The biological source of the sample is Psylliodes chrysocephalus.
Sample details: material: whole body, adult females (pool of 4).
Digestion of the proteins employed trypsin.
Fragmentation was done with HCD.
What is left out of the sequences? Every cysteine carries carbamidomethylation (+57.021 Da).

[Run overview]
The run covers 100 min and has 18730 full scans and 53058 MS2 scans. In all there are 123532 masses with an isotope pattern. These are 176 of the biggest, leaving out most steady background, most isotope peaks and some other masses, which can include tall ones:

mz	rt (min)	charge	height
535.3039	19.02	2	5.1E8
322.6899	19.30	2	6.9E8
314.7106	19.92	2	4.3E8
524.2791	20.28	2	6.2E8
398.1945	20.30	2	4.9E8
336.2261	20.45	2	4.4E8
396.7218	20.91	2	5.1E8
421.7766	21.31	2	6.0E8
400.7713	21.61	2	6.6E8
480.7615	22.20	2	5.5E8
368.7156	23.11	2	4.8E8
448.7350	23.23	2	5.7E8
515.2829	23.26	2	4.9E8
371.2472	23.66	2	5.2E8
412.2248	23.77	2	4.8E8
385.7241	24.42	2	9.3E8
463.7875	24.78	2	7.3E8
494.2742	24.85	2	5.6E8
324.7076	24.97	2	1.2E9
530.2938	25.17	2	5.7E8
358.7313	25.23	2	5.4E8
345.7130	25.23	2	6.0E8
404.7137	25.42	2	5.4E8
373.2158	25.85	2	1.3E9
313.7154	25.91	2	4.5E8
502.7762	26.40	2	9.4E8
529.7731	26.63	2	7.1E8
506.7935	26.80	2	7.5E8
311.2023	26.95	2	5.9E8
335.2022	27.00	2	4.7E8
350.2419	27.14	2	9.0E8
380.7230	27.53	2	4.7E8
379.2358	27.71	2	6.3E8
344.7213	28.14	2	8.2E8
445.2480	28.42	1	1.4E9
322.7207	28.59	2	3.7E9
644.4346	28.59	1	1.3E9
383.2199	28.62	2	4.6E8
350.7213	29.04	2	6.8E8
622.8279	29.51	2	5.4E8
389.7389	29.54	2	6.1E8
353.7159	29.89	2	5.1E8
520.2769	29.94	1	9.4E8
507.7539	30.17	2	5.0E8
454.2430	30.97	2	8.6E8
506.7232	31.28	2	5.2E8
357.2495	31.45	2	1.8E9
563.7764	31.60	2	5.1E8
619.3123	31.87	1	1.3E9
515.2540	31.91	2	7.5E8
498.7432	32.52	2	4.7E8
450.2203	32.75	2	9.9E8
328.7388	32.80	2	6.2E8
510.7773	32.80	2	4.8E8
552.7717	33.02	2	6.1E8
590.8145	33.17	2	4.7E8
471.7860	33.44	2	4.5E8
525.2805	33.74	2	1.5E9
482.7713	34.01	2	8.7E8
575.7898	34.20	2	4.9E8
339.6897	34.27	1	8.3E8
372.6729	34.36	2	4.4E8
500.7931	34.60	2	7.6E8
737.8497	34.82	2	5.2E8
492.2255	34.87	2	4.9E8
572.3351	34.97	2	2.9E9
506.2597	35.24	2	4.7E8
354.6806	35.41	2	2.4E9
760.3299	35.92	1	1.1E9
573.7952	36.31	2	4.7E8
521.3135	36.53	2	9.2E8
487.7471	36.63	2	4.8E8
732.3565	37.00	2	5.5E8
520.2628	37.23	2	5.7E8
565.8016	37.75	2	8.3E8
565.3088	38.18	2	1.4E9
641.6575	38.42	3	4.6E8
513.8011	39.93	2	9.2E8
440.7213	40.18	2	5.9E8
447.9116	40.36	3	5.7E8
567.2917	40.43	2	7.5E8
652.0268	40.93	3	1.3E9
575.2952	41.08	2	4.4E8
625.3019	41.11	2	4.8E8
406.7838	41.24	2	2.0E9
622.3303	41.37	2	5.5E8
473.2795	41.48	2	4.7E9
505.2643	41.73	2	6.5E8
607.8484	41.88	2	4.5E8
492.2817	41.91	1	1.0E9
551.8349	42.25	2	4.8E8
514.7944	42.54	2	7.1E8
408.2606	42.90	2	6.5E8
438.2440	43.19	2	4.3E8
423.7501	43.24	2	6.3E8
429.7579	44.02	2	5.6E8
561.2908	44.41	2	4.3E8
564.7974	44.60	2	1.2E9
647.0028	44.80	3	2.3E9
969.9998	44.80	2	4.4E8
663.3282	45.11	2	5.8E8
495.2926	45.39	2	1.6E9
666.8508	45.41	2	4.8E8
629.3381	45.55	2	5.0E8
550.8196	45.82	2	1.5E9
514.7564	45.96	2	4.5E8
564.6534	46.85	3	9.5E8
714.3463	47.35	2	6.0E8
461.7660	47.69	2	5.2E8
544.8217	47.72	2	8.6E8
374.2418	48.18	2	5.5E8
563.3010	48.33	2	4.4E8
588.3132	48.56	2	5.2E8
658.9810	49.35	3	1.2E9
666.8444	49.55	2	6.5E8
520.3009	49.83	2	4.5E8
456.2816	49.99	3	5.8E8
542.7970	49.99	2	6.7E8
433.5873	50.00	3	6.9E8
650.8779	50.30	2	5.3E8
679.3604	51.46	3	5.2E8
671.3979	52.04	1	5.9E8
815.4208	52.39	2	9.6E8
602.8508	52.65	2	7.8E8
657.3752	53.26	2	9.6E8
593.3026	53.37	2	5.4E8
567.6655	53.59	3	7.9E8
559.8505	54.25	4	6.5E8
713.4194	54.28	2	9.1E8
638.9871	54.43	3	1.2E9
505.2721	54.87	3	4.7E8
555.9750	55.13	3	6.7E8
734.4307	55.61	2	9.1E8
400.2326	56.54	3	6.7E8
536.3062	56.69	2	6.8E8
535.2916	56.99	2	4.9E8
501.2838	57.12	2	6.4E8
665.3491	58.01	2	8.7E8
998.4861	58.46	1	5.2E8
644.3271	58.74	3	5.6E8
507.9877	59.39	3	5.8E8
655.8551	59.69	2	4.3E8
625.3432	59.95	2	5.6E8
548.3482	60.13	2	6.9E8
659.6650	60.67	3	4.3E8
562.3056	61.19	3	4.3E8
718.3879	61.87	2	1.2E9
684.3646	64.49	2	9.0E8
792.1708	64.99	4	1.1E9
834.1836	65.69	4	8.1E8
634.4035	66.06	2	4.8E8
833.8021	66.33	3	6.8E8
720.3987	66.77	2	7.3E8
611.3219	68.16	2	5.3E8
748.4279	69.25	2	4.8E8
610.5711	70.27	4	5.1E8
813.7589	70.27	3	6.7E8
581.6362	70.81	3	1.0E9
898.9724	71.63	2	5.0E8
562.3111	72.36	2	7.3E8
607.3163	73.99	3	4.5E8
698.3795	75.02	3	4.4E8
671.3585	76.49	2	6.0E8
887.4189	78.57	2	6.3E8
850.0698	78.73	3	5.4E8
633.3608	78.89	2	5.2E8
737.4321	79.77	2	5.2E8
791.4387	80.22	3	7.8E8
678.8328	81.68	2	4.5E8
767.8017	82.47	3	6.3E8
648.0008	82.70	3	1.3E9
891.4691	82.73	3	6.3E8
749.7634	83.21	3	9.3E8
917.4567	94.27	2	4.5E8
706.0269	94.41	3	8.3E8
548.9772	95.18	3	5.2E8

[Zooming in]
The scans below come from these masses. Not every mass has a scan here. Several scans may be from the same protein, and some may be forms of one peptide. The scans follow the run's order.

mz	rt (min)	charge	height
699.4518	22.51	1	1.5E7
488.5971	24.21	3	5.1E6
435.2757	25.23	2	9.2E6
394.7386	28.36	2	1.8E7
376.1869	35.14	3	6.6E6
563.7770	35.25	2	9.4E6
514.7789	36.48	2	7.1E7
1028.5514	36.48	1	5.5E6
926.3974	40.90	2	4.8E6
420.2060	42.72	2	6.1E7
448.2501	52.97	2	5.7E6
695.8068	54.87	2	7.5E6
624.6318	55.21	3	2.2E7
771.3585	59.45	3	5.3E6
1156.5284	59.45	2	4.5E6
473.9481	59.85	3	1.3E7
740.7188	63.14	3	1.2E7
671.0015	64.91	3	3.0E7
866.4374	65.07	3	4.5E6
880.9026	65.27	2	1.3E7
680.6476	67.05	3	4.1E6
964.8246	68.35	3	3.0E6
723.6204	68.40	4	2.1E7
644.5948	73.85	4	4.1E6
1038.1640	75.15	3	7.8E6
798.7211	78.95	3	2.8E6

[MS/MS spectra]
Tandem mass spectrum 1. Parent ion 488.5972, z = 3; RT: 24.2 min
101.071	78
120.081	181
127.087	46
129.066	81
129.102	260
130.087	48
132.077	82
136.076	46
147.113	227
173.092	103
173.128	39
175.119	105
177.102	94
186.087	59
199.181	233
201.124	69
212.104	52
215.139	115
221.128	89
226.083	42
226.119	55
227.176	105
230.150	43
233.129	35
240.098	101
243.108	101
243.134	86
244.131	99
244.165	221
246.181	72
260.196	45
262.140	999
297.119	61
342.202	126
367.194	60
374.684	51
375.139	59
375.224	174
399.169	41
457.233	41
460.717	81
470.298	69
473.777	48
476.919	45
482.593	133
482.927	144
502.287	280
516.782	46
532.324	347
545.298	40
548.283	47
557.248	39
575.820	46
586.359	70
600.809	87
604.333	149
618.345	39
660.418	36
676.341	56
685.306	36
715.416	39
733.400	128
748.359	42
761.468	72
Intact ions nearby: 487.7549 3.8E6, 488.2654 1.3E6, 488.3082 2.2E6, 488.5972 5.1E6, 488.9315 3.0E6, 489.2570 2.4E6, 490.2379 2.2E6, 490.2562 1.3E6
Assignment: QQGFGGQTKPIFR (0.99)
From: 60S ribosomal protein L44 (PSYICH_LOCUS54, A0A9P0G1W1)
Assigned peaks:
ion	m/z
a1	101.071
F immonium	120.081
y1	175.119
b2-NH3	240.098
int GGQ	243.108
b3-NH3	297.119
y8^2	473.777
p-H2O^3	482.593
p-H2O^3 13C	482.927
y9^2	502.287
y4	532.324
b6-H2O	557.248
y10^2	575.820
y11^2	604.333
y5	660.418
b7-H2O	685.306
y6	761.468

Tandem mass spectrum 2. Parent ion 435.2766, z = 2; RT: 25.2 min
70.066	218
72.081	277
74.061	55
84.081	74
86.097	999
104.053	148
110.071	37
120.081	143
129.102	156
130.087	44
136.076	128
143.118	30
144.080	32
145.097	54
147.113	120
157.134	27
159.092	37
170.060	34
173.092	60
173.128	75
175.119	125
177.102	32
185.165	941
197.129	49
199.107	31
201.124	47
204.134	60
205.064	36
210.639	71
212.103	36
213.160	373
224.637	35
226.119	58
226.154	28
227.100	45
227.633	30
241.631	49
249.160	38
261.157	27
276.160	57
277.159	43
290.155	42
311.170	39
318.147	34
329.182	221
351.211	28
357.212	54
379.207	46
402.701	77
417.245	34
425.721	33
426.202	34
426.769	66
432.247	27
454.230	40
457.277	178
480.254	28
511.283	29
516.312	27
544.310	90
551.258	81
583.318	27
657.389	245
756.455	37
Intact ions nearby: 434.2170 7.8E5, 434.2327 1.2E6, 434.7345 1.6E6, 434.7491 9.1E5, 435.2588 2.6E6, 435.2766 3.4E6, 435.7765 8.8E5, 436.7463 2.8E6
Assignment: IVLSPNVK (0.85)
From: Cytochrome P450 (PSYICH_LOCUS15595, A0A9P0D715)
Assigned peaks:
ion	m/z
P immonium	70.066
V immonium	72.081
K-NH3 immonium	84.081
L/I immonium	86.097
y1-H2O	129.102
y1-NH3	130.087
y1	147.113
int LS-CO	173.128
a2	185.165
int LS	201.124
int PN	212.103
b2	213.160
int PNV	311.170
y4	457.277
y5	544.310
y6	657.389
y7	756.455

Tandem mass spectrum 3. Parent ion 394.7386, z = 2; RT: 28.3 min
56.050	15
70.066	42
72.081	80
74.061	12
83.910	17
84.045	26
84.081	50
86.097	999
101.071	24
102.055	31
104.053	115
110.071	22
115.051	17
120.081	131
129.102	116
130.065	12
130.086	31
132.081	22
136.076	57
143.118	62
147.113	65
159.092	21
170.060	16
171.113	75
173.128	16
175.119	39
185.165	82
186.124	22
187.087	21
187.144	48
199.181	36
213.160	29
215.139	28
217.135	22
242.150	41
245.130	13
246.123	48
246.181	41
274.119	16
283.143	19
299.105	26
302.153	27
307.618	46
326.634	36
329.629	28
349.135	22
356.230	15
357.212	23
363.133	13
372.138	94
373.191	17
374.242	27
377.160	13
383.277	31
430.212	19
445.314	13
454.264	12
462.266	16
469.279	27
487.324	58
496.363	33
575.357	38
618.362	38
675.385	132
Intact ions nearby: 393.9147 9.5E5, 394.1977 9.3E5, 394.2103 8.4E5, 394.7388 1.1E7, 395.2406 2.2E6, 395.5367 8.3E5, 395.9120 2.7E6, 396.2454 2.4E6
Assignment: LGMLQVK (0.99)
From: Cytochrome P450 (PSYICH_LOCUS15595, A0A9P0D715)
Assigned peaks:
ion	m/z
V immonium	72.081
Q-NH3 immonium	84.045
K-NH3 immonium	84.081
L/I immonium	86.097
Q immonium	101.071
M immonium	104.053
y1-H2O	129.102
y1-NH3	130.086
a2	143.118
y1	147.113
b2	171.113
int ML-CO	217.135
int LQ	242.150
int ML	245.130
y2	246.181
b3	302.153
y3-H2O	356.230
y3-NH3	357.212
int MLQ	373.191
y3	374.242
int GMLQ	430.212
y4	487.324
y5	618.362
y6	675.385

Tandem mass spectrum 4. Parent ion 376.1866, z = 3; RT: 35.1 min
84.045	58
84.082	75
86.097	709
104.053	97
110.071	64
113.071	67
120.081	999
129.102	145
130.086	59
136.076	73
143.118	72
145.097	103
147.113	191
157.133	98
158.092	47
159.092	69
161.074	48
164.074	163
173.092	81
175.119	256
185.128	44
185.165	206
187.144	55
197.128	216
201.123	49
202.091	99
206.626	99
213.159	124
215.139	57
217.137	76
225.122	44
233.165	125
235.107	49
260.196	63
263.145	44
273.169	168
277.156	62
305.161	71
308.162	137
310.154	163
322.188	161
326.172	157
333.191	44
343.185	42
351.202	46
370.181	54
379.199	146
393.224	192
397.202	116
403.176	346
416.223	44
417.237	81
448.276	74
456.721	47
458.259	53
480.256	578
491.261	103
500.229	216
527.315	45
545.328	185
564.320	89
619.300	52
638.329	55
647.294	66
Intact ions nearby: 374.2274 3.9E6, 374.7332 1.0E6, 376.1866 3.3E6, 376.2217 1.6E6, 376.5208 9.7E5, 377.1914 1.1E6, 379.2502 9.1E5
Assignment: MRDPFSAFR (0.99)
From: Succinate dehydrogenase [ubiquinone] iron-sulfur subunit, mitochondrial (PSYICH_LOCUS3738, A0A9P0CM05)
Assigned peaks:
ion	m/z
M immonium	104.053
F immonium	120.081
y1-NH3	158.092
y1	175.119
b3^2	202.091
y2-NH3	305.161
y2	322.188
p-H2O^3	370.181
y3	393.224
b3	403.176
y4	480.256
b4	500.229
a5	619.300
b5	647.294

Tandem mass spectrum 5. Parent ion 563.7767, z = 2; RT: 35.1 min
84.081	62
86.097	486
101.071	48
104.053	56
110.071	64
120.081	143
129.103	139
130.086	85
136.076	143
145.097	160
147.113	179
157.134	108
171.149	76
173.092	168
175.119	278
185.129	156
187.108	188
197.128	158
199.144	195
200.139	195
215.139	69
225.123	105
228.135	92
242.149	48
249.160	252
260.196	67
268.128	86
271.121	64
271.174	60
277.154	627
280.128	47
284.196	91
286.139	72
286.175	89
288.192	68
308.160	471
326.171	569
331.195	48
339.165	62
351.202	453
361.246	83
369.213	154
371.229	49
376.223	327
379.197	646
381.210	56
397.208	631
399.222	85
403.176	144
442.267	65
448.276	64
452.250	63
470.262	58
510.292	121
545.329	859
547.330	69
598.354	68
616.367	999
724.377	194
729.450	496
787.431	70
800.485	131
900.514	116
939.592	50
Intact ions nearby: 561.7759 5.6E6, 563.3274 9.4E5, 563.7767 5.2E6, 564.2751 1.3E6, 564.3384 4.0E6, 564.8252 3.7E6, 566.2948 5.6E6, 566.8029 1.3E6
Assignment: MRDPFSAFR (0.85)
From: Succinate dehydrogenase [ubiquinone] iron-sulfur subunit, mitochondrial (PSYICH_LOCUS3738, A0A9P0CM05)
Assigned peaks:
ion	m/z
M immonium	104.053
F immonium	120.081
y1	175.119
b2-NH3	271.121
b3	403.176
y6	724.377

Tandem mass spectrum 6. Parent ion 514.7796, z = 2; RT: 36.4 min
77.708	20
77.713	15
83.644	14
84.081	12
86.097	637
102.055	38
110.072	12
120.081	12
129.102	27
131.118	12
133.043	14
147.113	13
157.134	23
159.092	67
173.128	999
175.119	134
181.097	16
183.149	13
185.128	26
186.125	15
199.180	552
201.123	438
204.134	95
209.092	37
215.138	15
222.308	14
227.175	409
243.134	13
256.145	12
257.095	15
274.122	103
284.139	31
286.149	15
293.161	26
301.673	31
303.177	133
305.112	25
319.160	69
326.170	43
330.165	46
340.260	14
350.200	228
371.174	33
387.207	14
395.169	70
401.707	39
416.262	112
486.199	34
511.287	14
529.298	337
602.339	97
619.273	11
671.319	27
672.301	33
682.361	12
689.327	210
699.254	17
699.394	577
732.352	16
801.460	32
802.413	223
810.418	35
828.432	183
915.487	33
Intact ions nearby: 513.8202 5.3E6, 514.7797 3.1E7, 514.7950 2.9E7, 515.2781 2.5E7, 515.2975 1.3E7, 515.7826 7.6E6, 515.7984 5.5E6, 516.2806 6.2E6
Assignment: SIEPWLQR (0.99)
From: Succinate dehydrogenase [ubiquinone] iron-sulfur subunit, mitochondrial (PSYICH_LOCUS3738, A0A9P0CM05)
Assigned peaks:
ion	m/z
L/I immonium	86.097
E immonium	102.055
W immonium	159.092
a2	173.128
y1	175.119
b2	201.123
int IE-CO	215.138
int IE	243.134
int PW-CO	256.145
int PW	284.139
y2-NH3	286.149
y4-NH3^2	293.161
y4^2	301.673
y2	303.177
b3	330.165
y5^2	350.200
y3	416.262
y4	602.339
y5-NH3	682.361
y5	699.394
y6-H2O	810.418
y6	828.432
Likely interfering peptide: ILICPIDGK/2 at m/z 514.79, with y1 147.113, y2 204.134, b2 227.175, y3 319.160, b3 340.260, y5 529.298, y6 689.327, y7 802.413

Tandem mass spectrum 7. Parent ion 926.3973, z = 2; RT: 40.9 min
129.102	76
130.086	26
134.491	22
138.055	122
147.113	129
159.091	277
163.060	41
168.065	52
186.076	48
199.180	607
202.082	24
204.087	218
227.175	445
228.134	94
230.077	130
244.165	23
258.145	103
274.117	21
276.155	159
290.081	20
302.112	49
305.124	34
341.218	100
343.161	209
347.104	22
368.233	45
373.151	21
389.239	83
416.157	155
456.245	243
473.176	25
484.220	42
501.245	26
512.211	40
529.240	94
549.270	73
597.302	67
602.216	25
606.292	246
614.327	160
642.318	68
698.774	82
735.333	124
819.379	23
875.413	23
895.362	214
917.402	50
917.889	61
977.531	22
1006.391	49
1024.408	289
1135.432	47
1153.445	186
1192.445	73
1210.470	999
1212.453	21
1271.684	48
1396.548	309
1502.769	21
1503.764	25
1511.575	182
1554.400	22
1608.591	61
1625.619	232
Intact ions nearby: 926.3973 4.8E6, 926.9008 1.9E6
Assignment: ILNDWGEECEGCIEK (0.99)
From: Mesencephalic astrocyte-derived neurotrophic factor homolog (PSYICH_LOCUS8308, A0A9P0CVZ7)
Assigned peaks:
ion	m/z
y1-H2O	129.102
y1-NH3	130.086
y1	147.113
W immonium	159.091
a2	199.180
int ND-CO	202.082
b2	227.175
int LN	228.134
int ND	230.077
y2-H2O	258.145
int DW-CO	274.117
y2	276.155
int EC	290.081
int DW	302.112
b3	341.218
int LND	343.161
int CEG	347.104
int WGE	373.151
y3	389.239
int NDW	416.157
b4	456.245
int NDWG	473.176
int LNDW	529.240
y4	549.270
y5	606.292
a5	614.327
b5	642.318
y11^2	698.774
y6	735.333
y7	895.362
p-NH3^2	917.889
y8-H2O	1006.391
y8	1024.408
y9-H2O	1135.432
y9	1153.445
y10	1210.470
y11	1396.548
y12	1511.575
y13-NH3	1608.591
y13	1625.619

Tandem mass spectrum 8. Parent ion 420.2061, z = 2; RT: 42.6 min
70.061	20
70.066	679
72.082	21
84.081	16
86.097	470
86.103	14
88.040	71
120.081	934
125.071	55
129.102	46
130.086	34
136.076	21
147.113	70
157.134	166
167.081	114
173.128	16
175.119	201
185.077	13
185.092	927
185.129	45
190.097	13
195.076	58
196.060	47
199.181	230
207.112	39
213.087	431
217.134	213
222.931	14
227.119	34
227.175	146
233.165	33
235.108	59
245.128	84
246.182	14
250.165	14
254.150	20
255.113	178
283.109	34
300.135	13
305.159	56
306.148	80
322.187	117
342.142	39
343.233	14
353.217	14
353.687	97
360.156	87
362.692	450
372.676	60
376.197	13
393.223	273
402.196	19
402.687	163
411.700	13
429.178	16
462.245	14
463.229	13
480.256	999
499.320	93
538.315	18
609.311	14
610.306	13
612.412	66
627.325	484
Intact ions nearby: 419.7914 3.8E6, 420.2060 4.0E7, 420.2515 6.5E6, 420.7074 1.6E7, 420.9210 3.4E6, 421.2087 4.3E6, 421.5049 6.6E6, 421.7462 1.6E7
Compared with scan 4, the neutral mass is about 287.14 Da lighter. Recurring here: that scan's y1, y2, y3 and y4. Moved by the same mass: scan 4's b4 to 213.087 (b2 here), b5 to 360.156 (b3 here).
Assignment: DPFSAFR (0.99)
From: Succinate dehydrogenase [ubiquinone] iron-sulfur subunit, mitochondrial (PSYICH_LOCUS3738, A0A9P0CM05)
Assigned peaks:
ion	m/z
P immonium	70.066
a1	88.040
F immonium	120.081
y1	175.119
a2	185.092
b2-H2O	195.076
int FS-CO	207.112
b2	213.087
int PF-CO	217.134
int FS	235.108
int PF	245.128
y2-NH3	305.159
y2	322.187
b3-H2O	342.142
y6-H2O^2	353.687
b3	360.156
y6^2	362.692
y3-NH3	376.197
y3	393.223
b4-H2O	429.178
y4-H2O	462.245
y4-NH3	463.229
y4	480.256
y5-H2O	609.311
y5	627.325

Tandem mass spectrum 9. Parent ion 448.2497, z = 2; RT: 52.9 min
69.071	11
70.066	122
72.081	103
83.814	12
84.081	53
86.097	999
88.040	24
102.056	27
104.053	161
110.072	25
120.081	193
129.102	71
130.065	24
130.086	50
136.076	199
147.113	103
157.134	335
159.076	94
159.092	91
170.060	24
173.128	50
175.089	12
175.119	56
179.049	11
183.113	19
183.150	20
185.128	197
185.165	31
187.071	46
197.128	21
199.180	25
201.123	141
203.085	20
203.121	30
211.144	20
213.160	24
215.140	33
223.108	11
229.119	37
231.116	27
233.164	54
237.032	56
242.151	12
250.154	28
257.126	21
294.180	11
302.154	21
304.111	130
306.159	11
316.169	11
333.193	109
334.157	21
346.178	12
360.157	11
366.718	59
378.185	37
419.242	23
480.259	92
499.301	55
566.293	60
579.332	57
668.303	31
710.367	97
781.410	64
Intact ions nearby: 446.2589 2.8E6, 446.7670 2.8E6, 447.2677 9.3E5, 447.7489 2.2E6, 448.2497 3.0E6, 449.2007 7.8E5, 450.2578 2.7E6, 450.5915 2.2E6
Assignment: unknown

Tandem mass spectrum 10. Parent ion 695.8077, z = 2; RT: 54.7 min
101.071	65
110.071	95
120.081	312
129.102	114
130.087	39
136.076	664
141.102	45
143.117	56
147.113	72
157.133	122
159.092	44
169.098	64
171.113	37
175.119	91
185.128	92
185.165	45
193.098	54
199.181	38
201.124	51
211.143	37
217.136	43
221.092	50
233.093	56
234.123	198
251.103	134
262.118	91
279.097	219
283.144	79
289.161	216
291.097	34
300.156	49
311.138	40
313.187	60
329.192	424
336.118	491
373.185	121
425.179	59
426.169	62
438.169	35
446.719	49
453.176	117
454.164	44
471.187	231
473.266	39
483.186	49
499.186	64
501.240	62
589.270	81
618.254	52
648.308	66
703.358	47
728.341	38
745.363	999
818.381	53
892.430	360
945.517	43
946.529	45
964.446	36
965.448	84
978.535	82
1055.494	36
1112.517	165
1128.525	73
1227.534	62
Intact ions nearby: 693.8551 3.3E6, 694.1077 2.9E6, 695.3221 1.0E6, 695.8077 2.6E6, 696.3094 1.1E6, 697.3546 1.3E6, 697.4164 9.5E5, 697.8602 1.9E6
Assignment: YDGYFPFGDGPR (0.99)
From: Cytochrome P450 (PSYICH_LOCUS15595, A0A9P0D715)
Assigned peaks:
ion	m/z
F immonium	120.081
Y immonium	136.076
y1	175.119
int GY-CO	193.098
int GY	221.092
a2	251.103
b2	279.097
int YF-CO	283.144
int YF	311.138
y3	329.192
b3	336.118
y7^2	373.185
y8^2	446.719
a4	471.187
int DGYF	483.186
b4	499.186
y5	501.240
y6	648.308
y7-NH3	728.341
y7	745.363
y8	892.430
y9	1055.494
y10	1112.517
y11	1227.534

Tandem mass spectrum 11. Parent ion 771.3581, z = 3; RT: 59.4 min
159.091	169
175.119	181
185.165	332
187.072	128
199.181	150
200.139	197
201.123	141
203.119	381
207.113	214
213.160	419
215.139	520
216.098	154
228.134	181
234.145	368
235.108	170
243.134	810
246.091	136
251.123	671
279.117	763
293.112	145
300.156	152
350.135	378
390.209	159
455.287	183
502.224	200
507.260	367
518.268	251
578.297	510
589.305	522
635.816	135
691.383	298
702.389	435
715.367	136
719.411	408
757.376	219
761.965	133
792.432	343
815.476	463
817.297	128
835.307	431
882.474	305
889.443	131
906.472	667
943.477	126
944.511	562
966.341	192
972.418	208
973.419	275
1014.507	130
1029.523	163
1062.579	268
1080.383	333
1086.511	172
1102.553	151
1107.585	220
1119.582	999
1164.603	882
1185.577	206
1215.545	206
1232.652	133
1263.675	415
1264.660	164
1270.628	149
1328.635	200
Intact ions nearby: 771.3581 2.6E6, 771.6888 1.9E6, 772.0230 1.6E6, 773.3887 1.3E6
Assignment: EGICGSCAMNIGGVNTLACISK (0.99)
From: Succinate dehydrogenase [ubiquinone] iron-sulfur subunit, mitochondrial (PSYICH_LOCUS3738, A0A9P0CM05)
Assigned peaks:
ion	m/z
b2	187.072
int IGG	228.134
y2	234.145
b3	300.156
y4	507.260
y5	578.297
y6	691.383
y7	792.432
b8-H2O	817.297
b8	835.307
y8-NH3	889.443
y8	906.472
b9	966.341
b10	1080.383
y11-NH3	1102.553
y11	1119.582
Likely interfering peptide: FMVGYELLAQSQR/2 at m/z 771.39, with y1 175.119, b2 279.117, y3 390.209, y4 518.268, y5 589.305, y6 702.389, y7 815.476, y8 944.511, y9 1107.585, y10 1164.603, y11 1263.675

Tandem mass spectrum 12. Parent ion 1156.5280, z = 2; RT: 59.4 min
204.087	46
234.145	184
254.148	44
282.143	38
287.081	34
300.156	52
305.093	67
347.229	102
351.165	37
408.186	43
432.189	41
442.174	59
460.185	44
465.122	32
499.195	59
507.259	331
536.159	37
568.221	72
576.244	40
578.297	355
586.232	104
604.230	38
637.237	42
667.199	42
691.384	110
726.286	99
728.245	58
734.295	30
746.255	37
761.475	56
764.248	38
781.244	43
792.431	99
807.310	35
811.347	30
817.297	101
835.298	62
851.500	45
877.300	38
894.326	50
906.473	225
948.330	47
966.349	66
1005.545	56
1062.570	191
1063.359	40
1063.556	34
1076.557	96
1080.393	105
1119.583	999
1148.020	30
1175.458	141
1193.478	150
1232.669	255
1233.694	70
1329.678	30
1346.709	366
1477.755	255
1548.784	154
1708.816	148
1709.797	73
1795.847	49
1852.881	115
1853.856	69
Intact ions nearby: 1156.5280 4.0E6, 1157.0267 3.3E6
Same neutral mass as scan 11, at another charge and at about the same time. Recurring here: scan 11's b10, y2, y4, y5, y6, y7, y8 and y11.
Assignment: EGICGSCAMNIGGVNTLACISK (0.99)
From: Succinate dehydrogenase [ubiquinone] iron-sulfur subunit, mitochondrial (PSYICH_LOCUS3738, A0A9P0CM05)
Assigned peaks:
ion	m/z
y2	234.145
b3-H2O	282.143
int CGS-H2O	287.081
b3	300.156
int CGS	305.093
y3	347.229
a4	432.189
b4-H2O	442.174
b4	460.185
int CGSC	465.122
b5-H2O	499.195
y4	507.259
y5	578.297
b6-H2O	586.232
y6	691.384
b7-H2O	746.255
y7	792.431
a8	807.310
b8-H2O	817.297
b8	835.298
y8	906.473
b9-H2O	948.330
b9	966.349
y9	1005.545
y10	1062.570
b10-NH3	1063.359
b10	1080.393
y11	1119.583
p-NH3^2	1148.020
b11-H2O	1175.458
b11	1193.478
y12	1232.669
y13-NH3	1329.678
y13	1346.709
y14	1477.755
y15	1548.784
y16	1708.816
y17	1795.847
y18	1852.881

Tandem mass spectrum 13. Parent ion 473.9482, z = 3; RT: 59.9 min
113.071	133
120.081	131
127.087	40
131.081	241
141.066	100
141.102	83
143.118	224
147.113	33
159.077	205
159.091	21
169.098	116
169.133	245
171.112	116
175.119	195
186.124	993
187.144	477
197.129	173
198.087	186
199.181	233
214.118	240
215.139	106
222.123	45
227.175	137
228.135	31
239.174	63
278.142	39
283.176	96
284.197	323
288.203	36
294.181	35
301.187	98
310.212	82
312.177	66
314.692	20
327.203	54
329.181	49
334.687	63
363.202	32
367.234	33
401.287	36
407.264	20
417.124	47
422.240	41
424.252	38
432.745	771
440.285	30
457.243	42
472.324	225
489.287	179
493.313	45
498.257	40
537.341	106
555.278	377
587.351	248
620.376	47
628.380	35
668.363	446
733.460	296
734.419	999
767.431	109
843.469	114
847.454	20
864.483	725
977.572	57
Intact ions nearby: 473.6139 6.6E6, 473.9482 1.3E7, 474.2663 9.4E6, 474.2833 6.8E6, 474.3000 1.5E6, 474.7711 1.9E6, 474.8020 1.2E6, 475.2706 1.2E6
Assignment: GTGIILPVLGWHR at M+1 (0.99)
From: Cytochrome P450 (PSYICH_LOCUS15595, A0A9P0D715)
Assigned peaks:
ion	m/z
a2	131.081
b2-H2O	141.066
int GI-CO	143.118
b2	159.077
W immonium	159.091
int PV-CO	169.133
int GI	171.112
y1	175.119
int PV	197.129
b3-H2O	198.087
int II-CO	199.181
int II	227.175
y4^2	278.142
int GII	284.197
a4	301.187
int LPV	310.212
y2	312.177
b4	329.181
y5^2	334.687
int PVLG	367.234
b5-H2O	424.252
y7^2	432.745
y8^2	489.287
y3	498.257
b6-H2O	537.341
y4	555.278
y5	668.363
b8-H2O	733.460
y6	767.431
y7-NH3	847.454
y7	864.483
y8	977.572

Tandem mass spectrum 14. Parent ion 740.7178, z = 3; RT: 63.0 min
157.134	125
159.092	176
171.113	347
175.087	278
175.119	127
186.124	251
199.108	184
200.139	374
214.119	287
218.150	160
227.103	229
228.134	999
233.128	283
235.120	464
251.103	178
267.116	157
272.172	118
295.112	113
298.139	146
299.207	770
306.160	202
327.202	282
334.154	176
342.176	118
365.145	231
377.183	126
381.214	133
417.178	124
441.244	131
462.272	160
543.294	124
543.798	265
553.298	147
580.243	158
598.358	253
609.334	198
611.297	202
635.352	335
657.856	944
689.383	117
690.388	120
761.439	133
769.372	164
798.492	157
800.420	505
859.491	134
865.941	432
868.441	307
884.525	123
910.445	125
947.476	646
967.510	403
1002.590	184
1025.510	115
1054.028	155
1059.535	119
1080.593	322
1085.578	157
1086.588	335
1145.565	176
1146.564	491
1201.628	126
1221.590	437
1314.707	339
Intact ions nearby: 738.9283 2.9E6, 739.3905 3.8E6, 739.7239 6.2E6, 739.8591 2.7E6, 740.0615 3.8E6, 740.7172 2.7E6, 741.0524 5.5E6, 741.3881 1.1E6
Assignment: LGGVYMGLDPHLVVTDATYAK (0.99)
From: Cytochrome P450 (PSYICH_LOCUS15595, A0A9P0D715)
Assigned peaks:
ion	m/z
b2	171.113
a3	200.139
int GGV	214.119
y2	218.150
b3	228.134
int PH	235.120
int YM-CO	267.116
int YM	295.112
a4	299.207
b4	327.202
int GGVY	377.183
y3	381.214
int MGLD	417.178
y5	553.298
y11^2	609.334
y12^2	657.856
y7	769.372
y15^2	800.420
y16^2	865.941
y8	868.441
y17^2	947.476
y9	967.510
y19^2	1025.510
y20^2	1054.028
y10	1080.593
y12	1314.707

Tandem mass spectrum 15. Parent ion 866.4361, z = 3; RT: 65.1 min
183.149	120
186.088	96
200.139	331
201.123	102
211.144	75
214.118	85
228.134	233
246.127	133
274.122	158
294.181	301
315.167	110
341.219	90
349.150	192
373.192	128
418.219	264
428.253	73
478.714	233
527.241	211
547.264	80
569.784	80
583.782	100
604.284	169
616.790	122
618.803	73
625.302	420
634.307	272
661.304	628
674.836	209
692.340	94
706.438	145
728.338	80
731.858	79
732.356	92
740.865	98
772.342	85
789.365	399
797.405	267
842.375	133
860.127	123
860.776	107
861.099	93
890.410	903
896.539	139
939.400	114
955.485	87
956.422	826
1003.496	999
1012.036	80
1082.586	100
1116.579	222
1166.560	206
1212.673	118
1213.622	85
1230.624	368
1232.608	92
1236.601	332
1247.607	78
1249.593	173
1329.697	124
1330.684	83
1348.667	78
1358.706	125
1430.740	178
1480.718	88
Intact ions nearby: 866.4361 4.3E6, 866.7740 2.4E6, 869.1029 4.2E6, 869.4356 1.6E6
Assignment: NLFHSENNPLTVNILTQGGEGWR at M+1 (0.99)
From: Cytochrome P450 (PSYICH_LOCUS15595, A0A9P0D715)
Assigned peaks:
ion	m/z
int PL-CO	183.149
int QG	186.088
a2	200.139
int TV	201.123
int PL	211.144
int VN	214.118
b2	228.134
int TVN	315.167
int NIL	341.219
y3	418.219
int LTVN	428.253
b8^2	478.714
b9^2	527.241
y4	547.264
b10^2	583.782
y5	604.284
b11-H2O^2	625.302
b11^2	634.307
y6	661.304
b12-H2O^2	674.836
b6	728.338
b13-H2O^2	731.858
b13-NH3^2	732.356
b13^2	740.865
y7-NH3	772.342
y7	789.365
b14^2	797.405
b7	842.375
y8	890.410
b8-NH3	939.400
b8	956.422
y9	1003.496
y10	1116.579
b10	1166.560
y11	1230.624
b11-H2O	1249.593
y12	1329.697
b12-H2O	1348.667
y13	1430.740
b13	1480.718

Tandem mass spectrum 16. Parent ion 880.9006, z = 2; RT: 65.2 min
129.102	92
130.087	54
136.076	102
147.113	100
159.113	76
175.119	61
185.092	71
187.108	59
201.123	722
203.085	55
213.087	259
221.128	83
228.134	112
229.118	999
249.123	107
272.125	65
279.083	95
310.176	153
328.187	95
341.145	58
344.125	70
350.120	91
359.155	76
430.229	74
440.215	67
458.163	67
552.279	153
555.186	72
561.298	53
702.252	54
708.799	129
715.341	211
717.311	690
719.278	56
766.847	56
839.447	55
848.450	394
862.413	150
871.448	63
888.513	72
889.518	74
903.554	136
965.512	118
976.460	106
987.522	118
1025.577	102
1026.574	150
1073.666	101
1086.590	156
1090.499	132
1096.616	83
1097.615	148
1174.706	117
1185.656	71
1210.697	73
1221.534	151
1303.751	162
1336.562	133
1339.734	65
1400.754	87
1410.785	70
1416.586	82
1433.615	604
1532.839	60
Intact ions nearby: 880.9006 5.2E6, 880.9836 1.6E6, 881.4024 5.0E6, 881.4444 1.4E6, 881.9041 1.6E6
Assignment: DLVPDMNNFYNQYK (0.99)
From: Succinate dehydrogenase [ubiquinone] iron-sulfur subunit, mitochondrial (PSYICH_LOCUS3738, A0A9P0CM05)
Assigned peaks:
ion	m/z
y1-H2O	129.102
y1-NH3	130.087
Y immonium	136.076
y1	147.113
int PD-CO	185.092
a2	201.123
int PD	213.087
b2	229.118
y2	310.176
b3	328.187
int PDM	344.125
y4	552.279
y11-NH3^2	708.799
y5	715.341
y11^2	717.311
int PDMNNF	719.278
y12^2	766.847
y6	862.413
y7	976.460
y8	1090.499
y9	1221.534
y10	1336.562
y11-NH3	1416.586
y11	1433.615
Likely interfering peptide: M(+15.99)MAAELAHTLLSLGER/2 at m/z 879.94, with y1 175.119, b2 279.083, b3 350.120, y5 561.298, y8 888.513, y9 1025.577, y10 1096.616

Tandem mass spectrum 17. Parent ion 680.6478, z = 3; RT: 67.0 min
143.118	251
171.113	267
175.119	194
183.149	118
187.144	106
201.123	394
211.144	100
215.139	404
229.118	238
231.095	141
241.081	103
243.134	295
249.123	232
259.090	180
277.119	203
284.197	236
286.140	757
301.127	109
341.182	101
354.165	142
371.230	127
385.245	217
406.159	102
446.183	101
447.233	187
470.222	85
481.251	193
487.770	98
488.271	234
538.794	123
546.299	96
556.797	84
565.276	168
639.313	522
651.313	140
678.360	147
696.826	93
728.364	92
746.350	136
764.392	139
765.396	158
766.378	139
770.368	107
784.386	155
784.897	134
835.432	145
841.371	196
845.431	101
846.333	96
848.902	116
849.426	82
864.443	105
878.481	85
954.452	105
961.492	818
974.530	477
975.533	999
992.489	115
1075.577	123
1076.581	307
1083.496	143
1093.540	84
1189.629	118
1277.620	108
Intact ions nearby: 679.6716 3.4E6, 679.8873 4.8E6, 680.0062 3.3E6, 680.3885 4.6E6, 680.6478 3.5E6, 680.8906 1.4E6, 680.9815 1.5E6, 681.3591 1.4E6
Assignment: EELEFDPSTFVTHMTEK (0.90)
From: Cytochrome P450 (PSYICH_LOCUS15595, A0A9P0D715)
Assigned peaks:
ion	m/z
a2	231.095
b2-H2O	241.081
b2	259.090
b3-H2O	354.165
y11^2	639.313
y12^2	696.826
y6	746.350
y13^2	770.368
y8	992.489
y9	1093.540
y11	1277.620
Likely interfering peptide: GLITPIIFEAER/2 at m/z 679.89, with b2 171.113, y1 175.119, b3 284.197, b4 385.245, y5 651.313, y6 764.392, y8 974.530, y9 1075.577

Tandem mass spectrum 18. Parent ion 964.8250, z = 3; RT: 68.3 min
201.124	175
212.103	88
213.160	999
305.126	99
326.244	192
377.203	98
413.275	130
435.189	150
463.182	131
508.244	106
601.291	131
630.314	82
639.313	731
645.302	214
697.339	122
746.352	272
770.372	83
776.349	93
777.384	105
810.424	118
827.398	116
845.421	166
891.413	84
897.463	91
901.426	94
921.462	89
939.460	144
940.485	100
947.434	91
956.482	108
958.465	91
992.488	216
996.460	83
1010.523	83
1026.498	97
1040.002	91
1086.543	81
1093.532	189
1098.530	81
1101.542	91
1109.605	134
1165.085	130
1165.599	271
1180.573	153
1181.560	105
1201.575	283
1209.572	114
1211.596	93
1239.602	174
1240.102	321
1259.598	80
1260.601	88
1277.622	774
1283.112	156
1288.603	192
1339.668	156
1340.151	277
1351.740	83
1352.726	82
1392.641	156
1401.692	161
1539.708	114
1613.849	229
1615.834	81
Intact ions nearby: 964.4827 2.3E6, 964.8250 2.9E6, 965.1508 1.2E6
Assignment: IVLSPNVKEELEFDPSTFVTHMTEK at M+2 (0.99)
From: Cytochrome P450 (PSYICH_LOCUS15595, A0A9P0D715)
Assigned peaks:
ion	m/z
int LS	201.124
int PN	212.103
b2	213.160
b3	326.244
y3	377.203
b4	413.275
y4	508.244
y11-H2O^2	630.314
y11^2	639.313
y5	645.302
y6	746.352
y13^2	770.372
y7-H2O	827.398
y7	845.421
y15^2	891.413
y16-NH3^2	947.434
p-NH3^3	958.465
y8	992.488
y9	1093.532
b10	1109.605
y10	1180.573
y21^2	1239.602
y21^2 13C	1240.102
y11-H2O	1259.598
y11-NH3	1260.601
y11	1277.622
y22^2	1283.112
y23^2	1339.668
b12	1351.740
y12	1392.641
y13	1539.708
b14	1613.849

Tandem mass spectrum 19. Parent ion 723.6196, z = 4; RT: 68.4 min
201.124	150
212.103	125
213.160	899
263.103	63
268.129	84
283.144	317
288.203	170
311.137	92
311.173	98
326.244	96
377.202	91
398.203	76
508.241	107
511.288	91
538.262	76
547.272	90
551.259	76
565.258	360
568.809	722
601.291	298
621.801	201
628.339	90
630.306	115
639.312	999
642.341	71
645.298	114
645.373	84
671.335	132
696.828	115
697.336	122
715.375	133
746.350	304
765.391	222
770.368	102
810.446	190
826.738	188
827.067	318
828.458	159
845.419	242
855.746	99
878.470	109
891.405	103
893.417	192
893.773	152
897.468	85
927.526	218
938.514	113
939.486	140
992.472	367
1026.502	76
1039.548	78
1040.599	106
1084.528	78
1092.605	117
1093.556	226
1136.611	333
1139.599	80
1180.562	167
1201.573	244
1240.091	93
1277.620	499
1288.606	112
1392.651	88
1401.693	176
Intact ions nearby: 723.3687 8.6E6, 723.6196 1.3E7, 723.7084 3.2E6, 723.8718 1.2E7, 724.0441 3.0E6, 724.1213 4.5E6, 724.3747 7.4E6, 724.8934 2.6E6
Assignment: IVLSPNVKEELEFDPSTFVTHMTEK at M+1 (0.90); else IVLSPN(+0.98)VKEELEFDPSTFVTHMTEK (0.05)
From: Cytochrome P450 (PSYICH_LOCUS15595, A0A9P0D715)
Assigned peaks (best match):
ion	m/z
int LS	201.124
int PN	212.103
b2	213.160
int FD	263.103
int PNV	311.173
b3	326.244
y3	377.202
int SPNV	398.203
y4	508.241
y9-H2O^2	538.262
y9^2	547.272
y11-H2O^2	630.306
y11^2	639.312
y5	645.298
y12^2	696.828
y12^2 13C	697.336
y6	746.350
y13^2	770.368
y21^3	826.738
y21^3 13C	827.067
y7	845.419
y22^3	855.746
y8	992.472
y18^2	1084.528
b10-NH3	1092.605
y10	1180.562
y11	1277.620
y12	1392.651

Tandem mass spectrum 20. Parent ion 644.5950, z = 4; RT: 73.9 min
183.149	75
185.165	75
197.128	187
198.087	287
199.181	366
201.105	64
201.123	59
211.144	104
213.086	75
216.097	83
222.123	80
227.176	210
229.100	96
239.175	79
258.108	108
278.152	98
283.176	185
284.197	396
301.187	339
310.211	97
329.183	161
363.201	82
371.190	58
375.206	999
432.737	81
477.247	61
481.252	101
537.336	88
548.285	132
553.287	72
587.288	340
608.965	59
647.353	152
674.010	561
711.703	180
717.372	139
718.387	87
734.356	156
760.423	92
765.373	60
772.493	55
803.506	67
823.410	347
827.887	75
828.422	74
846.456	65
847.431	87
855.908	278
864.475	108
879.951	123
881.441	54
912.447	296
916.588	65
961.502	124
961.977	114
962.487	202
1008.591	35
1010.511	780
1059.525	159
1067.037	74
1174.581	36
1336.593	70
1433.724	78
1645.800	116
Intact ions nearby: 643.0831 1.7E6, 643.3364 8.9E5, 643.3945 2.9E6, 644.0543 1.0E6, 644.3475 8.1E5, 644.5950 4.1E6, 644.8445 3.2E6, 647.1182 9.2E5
Assignment: GTGIILPVLGWHRDPDLFPDPMK at M+1 (0.99)
From: Cytochrome P450 (PSYICH_LOCUS15595, A0A9P0D715)
Assigned peaks:
ion	m/z
int LP-CO	183.149
int PV	197.128
b3-H2O	198.087
int II-CO	199.181
int PM-CO	201.105
int LP	211.144
int DP	213.086
b3	216.097
int II	227.176
int PM	229.100
y2	278.152
int GII	284.197
a4	301.187
int LPV	310.211
b4	329.183
y3	375.206
b6-H2O	537.336
y5	587.288
y17^3	674.010
y18^3	711.703
y6	734.356
y7	847.431
y14^2	855.908
b16^2	864.475
y15^2	912.447
y16^2	961.977
y16^2 13C	962.487
y17^2	1010.511
y9	1059.525
y18^2	1067.037

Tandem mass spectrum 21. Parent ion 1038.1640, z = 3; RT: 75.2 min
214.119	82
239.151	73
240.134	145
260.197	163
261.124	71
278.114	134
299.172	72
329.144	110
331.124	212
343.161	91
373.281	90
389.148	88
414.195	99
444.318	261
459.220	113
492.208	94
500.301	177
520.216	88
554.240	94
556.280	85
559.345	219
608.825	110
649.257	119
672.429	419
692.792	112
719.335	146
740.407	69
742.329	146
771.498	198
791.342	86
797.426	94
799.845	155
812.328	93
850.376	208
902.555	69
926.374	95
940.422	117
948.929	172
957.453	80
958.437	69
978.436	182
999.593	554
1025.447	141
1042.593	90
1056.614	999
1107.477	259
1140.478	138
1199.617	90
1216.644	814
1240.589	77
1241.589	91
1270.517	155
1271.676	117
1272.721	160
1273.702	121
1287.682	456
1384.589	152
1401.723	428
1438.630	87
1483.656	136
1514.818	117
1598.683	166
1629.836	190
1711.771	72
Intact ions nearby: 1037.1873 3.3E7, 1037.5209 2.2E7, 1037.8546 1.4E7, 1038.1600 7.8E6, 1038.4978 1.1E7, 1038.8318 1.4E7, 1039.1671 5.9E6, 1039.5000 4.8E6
Assignment: SDQKPYMQEYNVDLNACGPMVLDALIK (0.99)
From: Succinate dehydrogenase [ubiquinone] iron-sulfur subunit, mitochondrial (PSYICH_LOCUS3738, A0A9P0CM05)
Assigned peaks:
ion	m/z
int NV	214.119
y2	260.197
int PY	261.124
int YN	278.114
int LNA	299.172
int NVD	329.144
b3	331.124
int DLN	343.161
y3	373.281
int MQE	389.148
int DLNA	414.195
y4	444.318
b4	459.220
int YNVD	492.208
y9^2	500.301
b9^2	554.240
int PMVLD	556.280
y5	559.345
y11^2	608.825
y6	672.429
b11^2	692.792
b6	719.335
b12^2	742.329
y7	771.498
b13^2	799.845
int PYMQEY	812.328
b7	850.376
b16-NH3^2	940.422
b16^2	948.929
b8	978.436
y9	999.593
y10	1056.614
b9	1107.477
y11-NH3	1199.617
y11	1216.644
y12	1287.682
b11	1384.589
y13	1401.723
b12	1483.656
y14	1514.818
b13	1598.683
y15	1629.836
b14	1711.771

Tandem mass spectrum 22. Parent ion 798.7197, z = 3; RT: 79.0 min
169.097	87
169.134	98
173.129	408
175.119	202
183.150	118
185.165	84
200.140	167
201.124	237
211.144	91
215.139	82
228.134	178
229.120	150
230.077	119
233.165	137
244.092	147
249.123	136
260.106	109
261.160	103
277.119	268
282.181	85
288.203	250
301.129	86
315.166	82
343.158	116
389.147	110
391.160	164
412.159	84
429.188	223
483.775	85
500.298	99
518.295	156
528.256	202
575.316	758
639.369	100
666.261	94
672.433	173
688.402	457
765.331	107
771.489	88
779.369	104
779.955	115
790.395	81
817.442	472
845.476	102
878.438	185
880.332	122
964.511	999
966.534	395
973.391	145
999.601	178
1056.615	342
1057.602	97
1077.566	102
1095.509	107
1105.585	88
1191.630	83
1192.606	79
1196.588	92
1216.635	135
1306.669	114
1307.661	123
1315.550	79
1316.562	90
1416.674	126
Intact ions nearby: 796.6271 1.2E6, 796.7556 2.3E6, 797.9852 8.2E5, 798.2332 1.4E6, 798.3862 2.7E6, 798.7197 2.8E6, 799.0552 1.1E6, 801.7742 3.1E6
Against scan 21, this peptide measures about 718.33 Da lighter. Recurring here: that scan's y6, y7, y9, y9^2, y10 and y11. Moved by the same mass: that scan's b8 to 260.106 (b2 here), b9 to 389.147 (b3 here), b11 to 666.261 (b5 here), b12 to 765.331 (b6 here).
Assignment: MQEYNVDLNACGPMVLDALIK (0.90)
From: Succinate dehydrogenase [ubiquinone] iron-sulfur subunit, mitochondrial (PSYICH_LOCUS3738, A0A9P0CM05)
Assigned peaks:
ion	m/z
b2	260.106
b3	389.147
y9^2	500.298
b5	666.261
y6	672.433
b6	765.331
y7	771.489
y9	999.601
y10	1056.615
y11	1216.635

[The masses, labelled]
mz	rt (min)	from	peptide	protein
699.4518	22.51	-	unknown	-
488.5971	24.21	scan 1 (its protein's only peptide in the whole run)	QQGFGGQTKPIFR	60S ribosomal protein L44 (A0A9P0G1W1) (rests on one peptide)
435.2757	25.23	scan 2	IVLSPNVK	Cytochrome P450 (A0A9P0D715)
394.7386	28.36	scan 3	LGMLQVK	Cytochrome P450 (A0A9P0D715)
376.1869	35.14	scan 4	MRDPFSAFR	Succinate dehydrogenase [ubiquinone] iron-sulfur subunit, mitochondrial (A0A9P0CM05)
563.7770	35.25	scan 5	MRDPFSAFR	Succinate dehydrogenase [ubiquinone] iron-sulfur subunit, mitochondrial (A0A9P0CM05)
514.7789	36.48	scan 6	SIEPWLQR	Succinate dehydrogenase [ubiquinone] iron-sulfur subunit, mitochondrial (A0A9P0CM05)
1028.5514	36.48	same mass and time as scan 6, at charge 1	SIEPWLQR	Succinate dehydrogenase [ubiquinone] iron-sulfur subunit, mitochondrial (A0A9P0CM05)
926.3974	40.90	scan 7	ILNDWGEECEGCIEK	Mesencephalic astrocyte-derived neurotrophic factor homolog (A0A9P0CVZ7)
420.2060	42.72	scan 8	DPFSAFR	Succinate dehydrogenase [ubiquinone] iron-sulfur subunit, mitochondrial (A0A9P0CM05)
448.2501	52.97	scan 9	unknown	-
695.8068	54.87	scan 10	YDGYFPFGDGPR	Cytochrome P450 (A0A9P0D715)
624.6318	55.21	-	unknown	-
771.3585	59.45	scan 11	EGICGSCAMNIGGVNTLACISK	Succinate dehydrogenase [ubiquinone] iron-sulfur subunit, mitochondrial (A0A9P0CM05)
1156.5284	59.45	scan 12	EGICGSCAMNIGGVNTLACISK	Succinate dehydrogenase [ubiquinone] iron-sulfur subunit, mitochondrial (A0A9P0CM05)
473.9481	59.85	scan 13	GTGIILPVLGWHR at M+1	Cytochrome P450 (A0A9P0D715)
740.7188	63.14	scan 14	LGGVYMGLDPHLVVTDATYAK	Cytochrome P450 (A0A9P0D715)
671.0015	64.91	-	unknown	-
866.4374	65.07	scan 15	NLFHSENNPLTVNILTQGGEGWR at M+1	Cytochrome P450 (A0A9P0D715)
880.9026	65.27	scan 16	DLVPDMNNFYNQYK	Succinate dehydrogenase [ubiquinone] iron-sulfur subunit, mitochondrial (A0A9P0CM05)
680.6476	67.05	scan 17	EELEFDPSTFVTHMTEK	Cytochrome P450 (A0A9P0D715)
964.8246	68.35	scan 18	IVLSPNVKEELEFDPSTFVTHMTEK at M+2	Cytochrome P450 (A0A9P0D715)
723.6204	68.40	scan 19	IVLSPNVKEELEFDPSTFVTHMTEK at M+1	Cytochrome P450 (A0A9P0D715)
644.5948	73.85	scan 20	GTGIILPVLGWHRDPDLFPDPMK at M+1	Cytochrome P450 (A0A9P0D715)
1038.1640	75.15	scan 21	SDQKPYMQEYNVDLNACGPMVLDALIK	Succinate dehydrogenase [ubiquinone] iron-sulfur subunit, mitochondrial (A0A9P0CM05)
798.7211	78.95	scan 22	MQEYNVDLNACGPMVLDALIK	Succinate dehydrogenase [ubiquinone] iron-sulfur subunit, mitochondrial (A0A9P0CM05)

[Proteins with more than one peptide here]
- Scans 2, 3, 10, 13, 14, 15, 17, 18, 19 and 20: 9 peptides of Cytochrome P450 (PSYICH_LOCUS15595, A0A9P0D715). These scans cover residues 78-98, 112-134, 394-416, 429-440, 447-453 and 465-489 of its 498 residues.
- Scans 4, 5, 6, 8, 11, 12, 16, 21 and 22: 7 peptides of Succinate dehydrogenase [ubiquinone] iron-sulfur subunit, mitochondrial (PSYICH_LOCUS3738, A0A9P0CM05). These scans cover residues 54-80, 97-118, 139-160 and 235-243 of its 286 residues.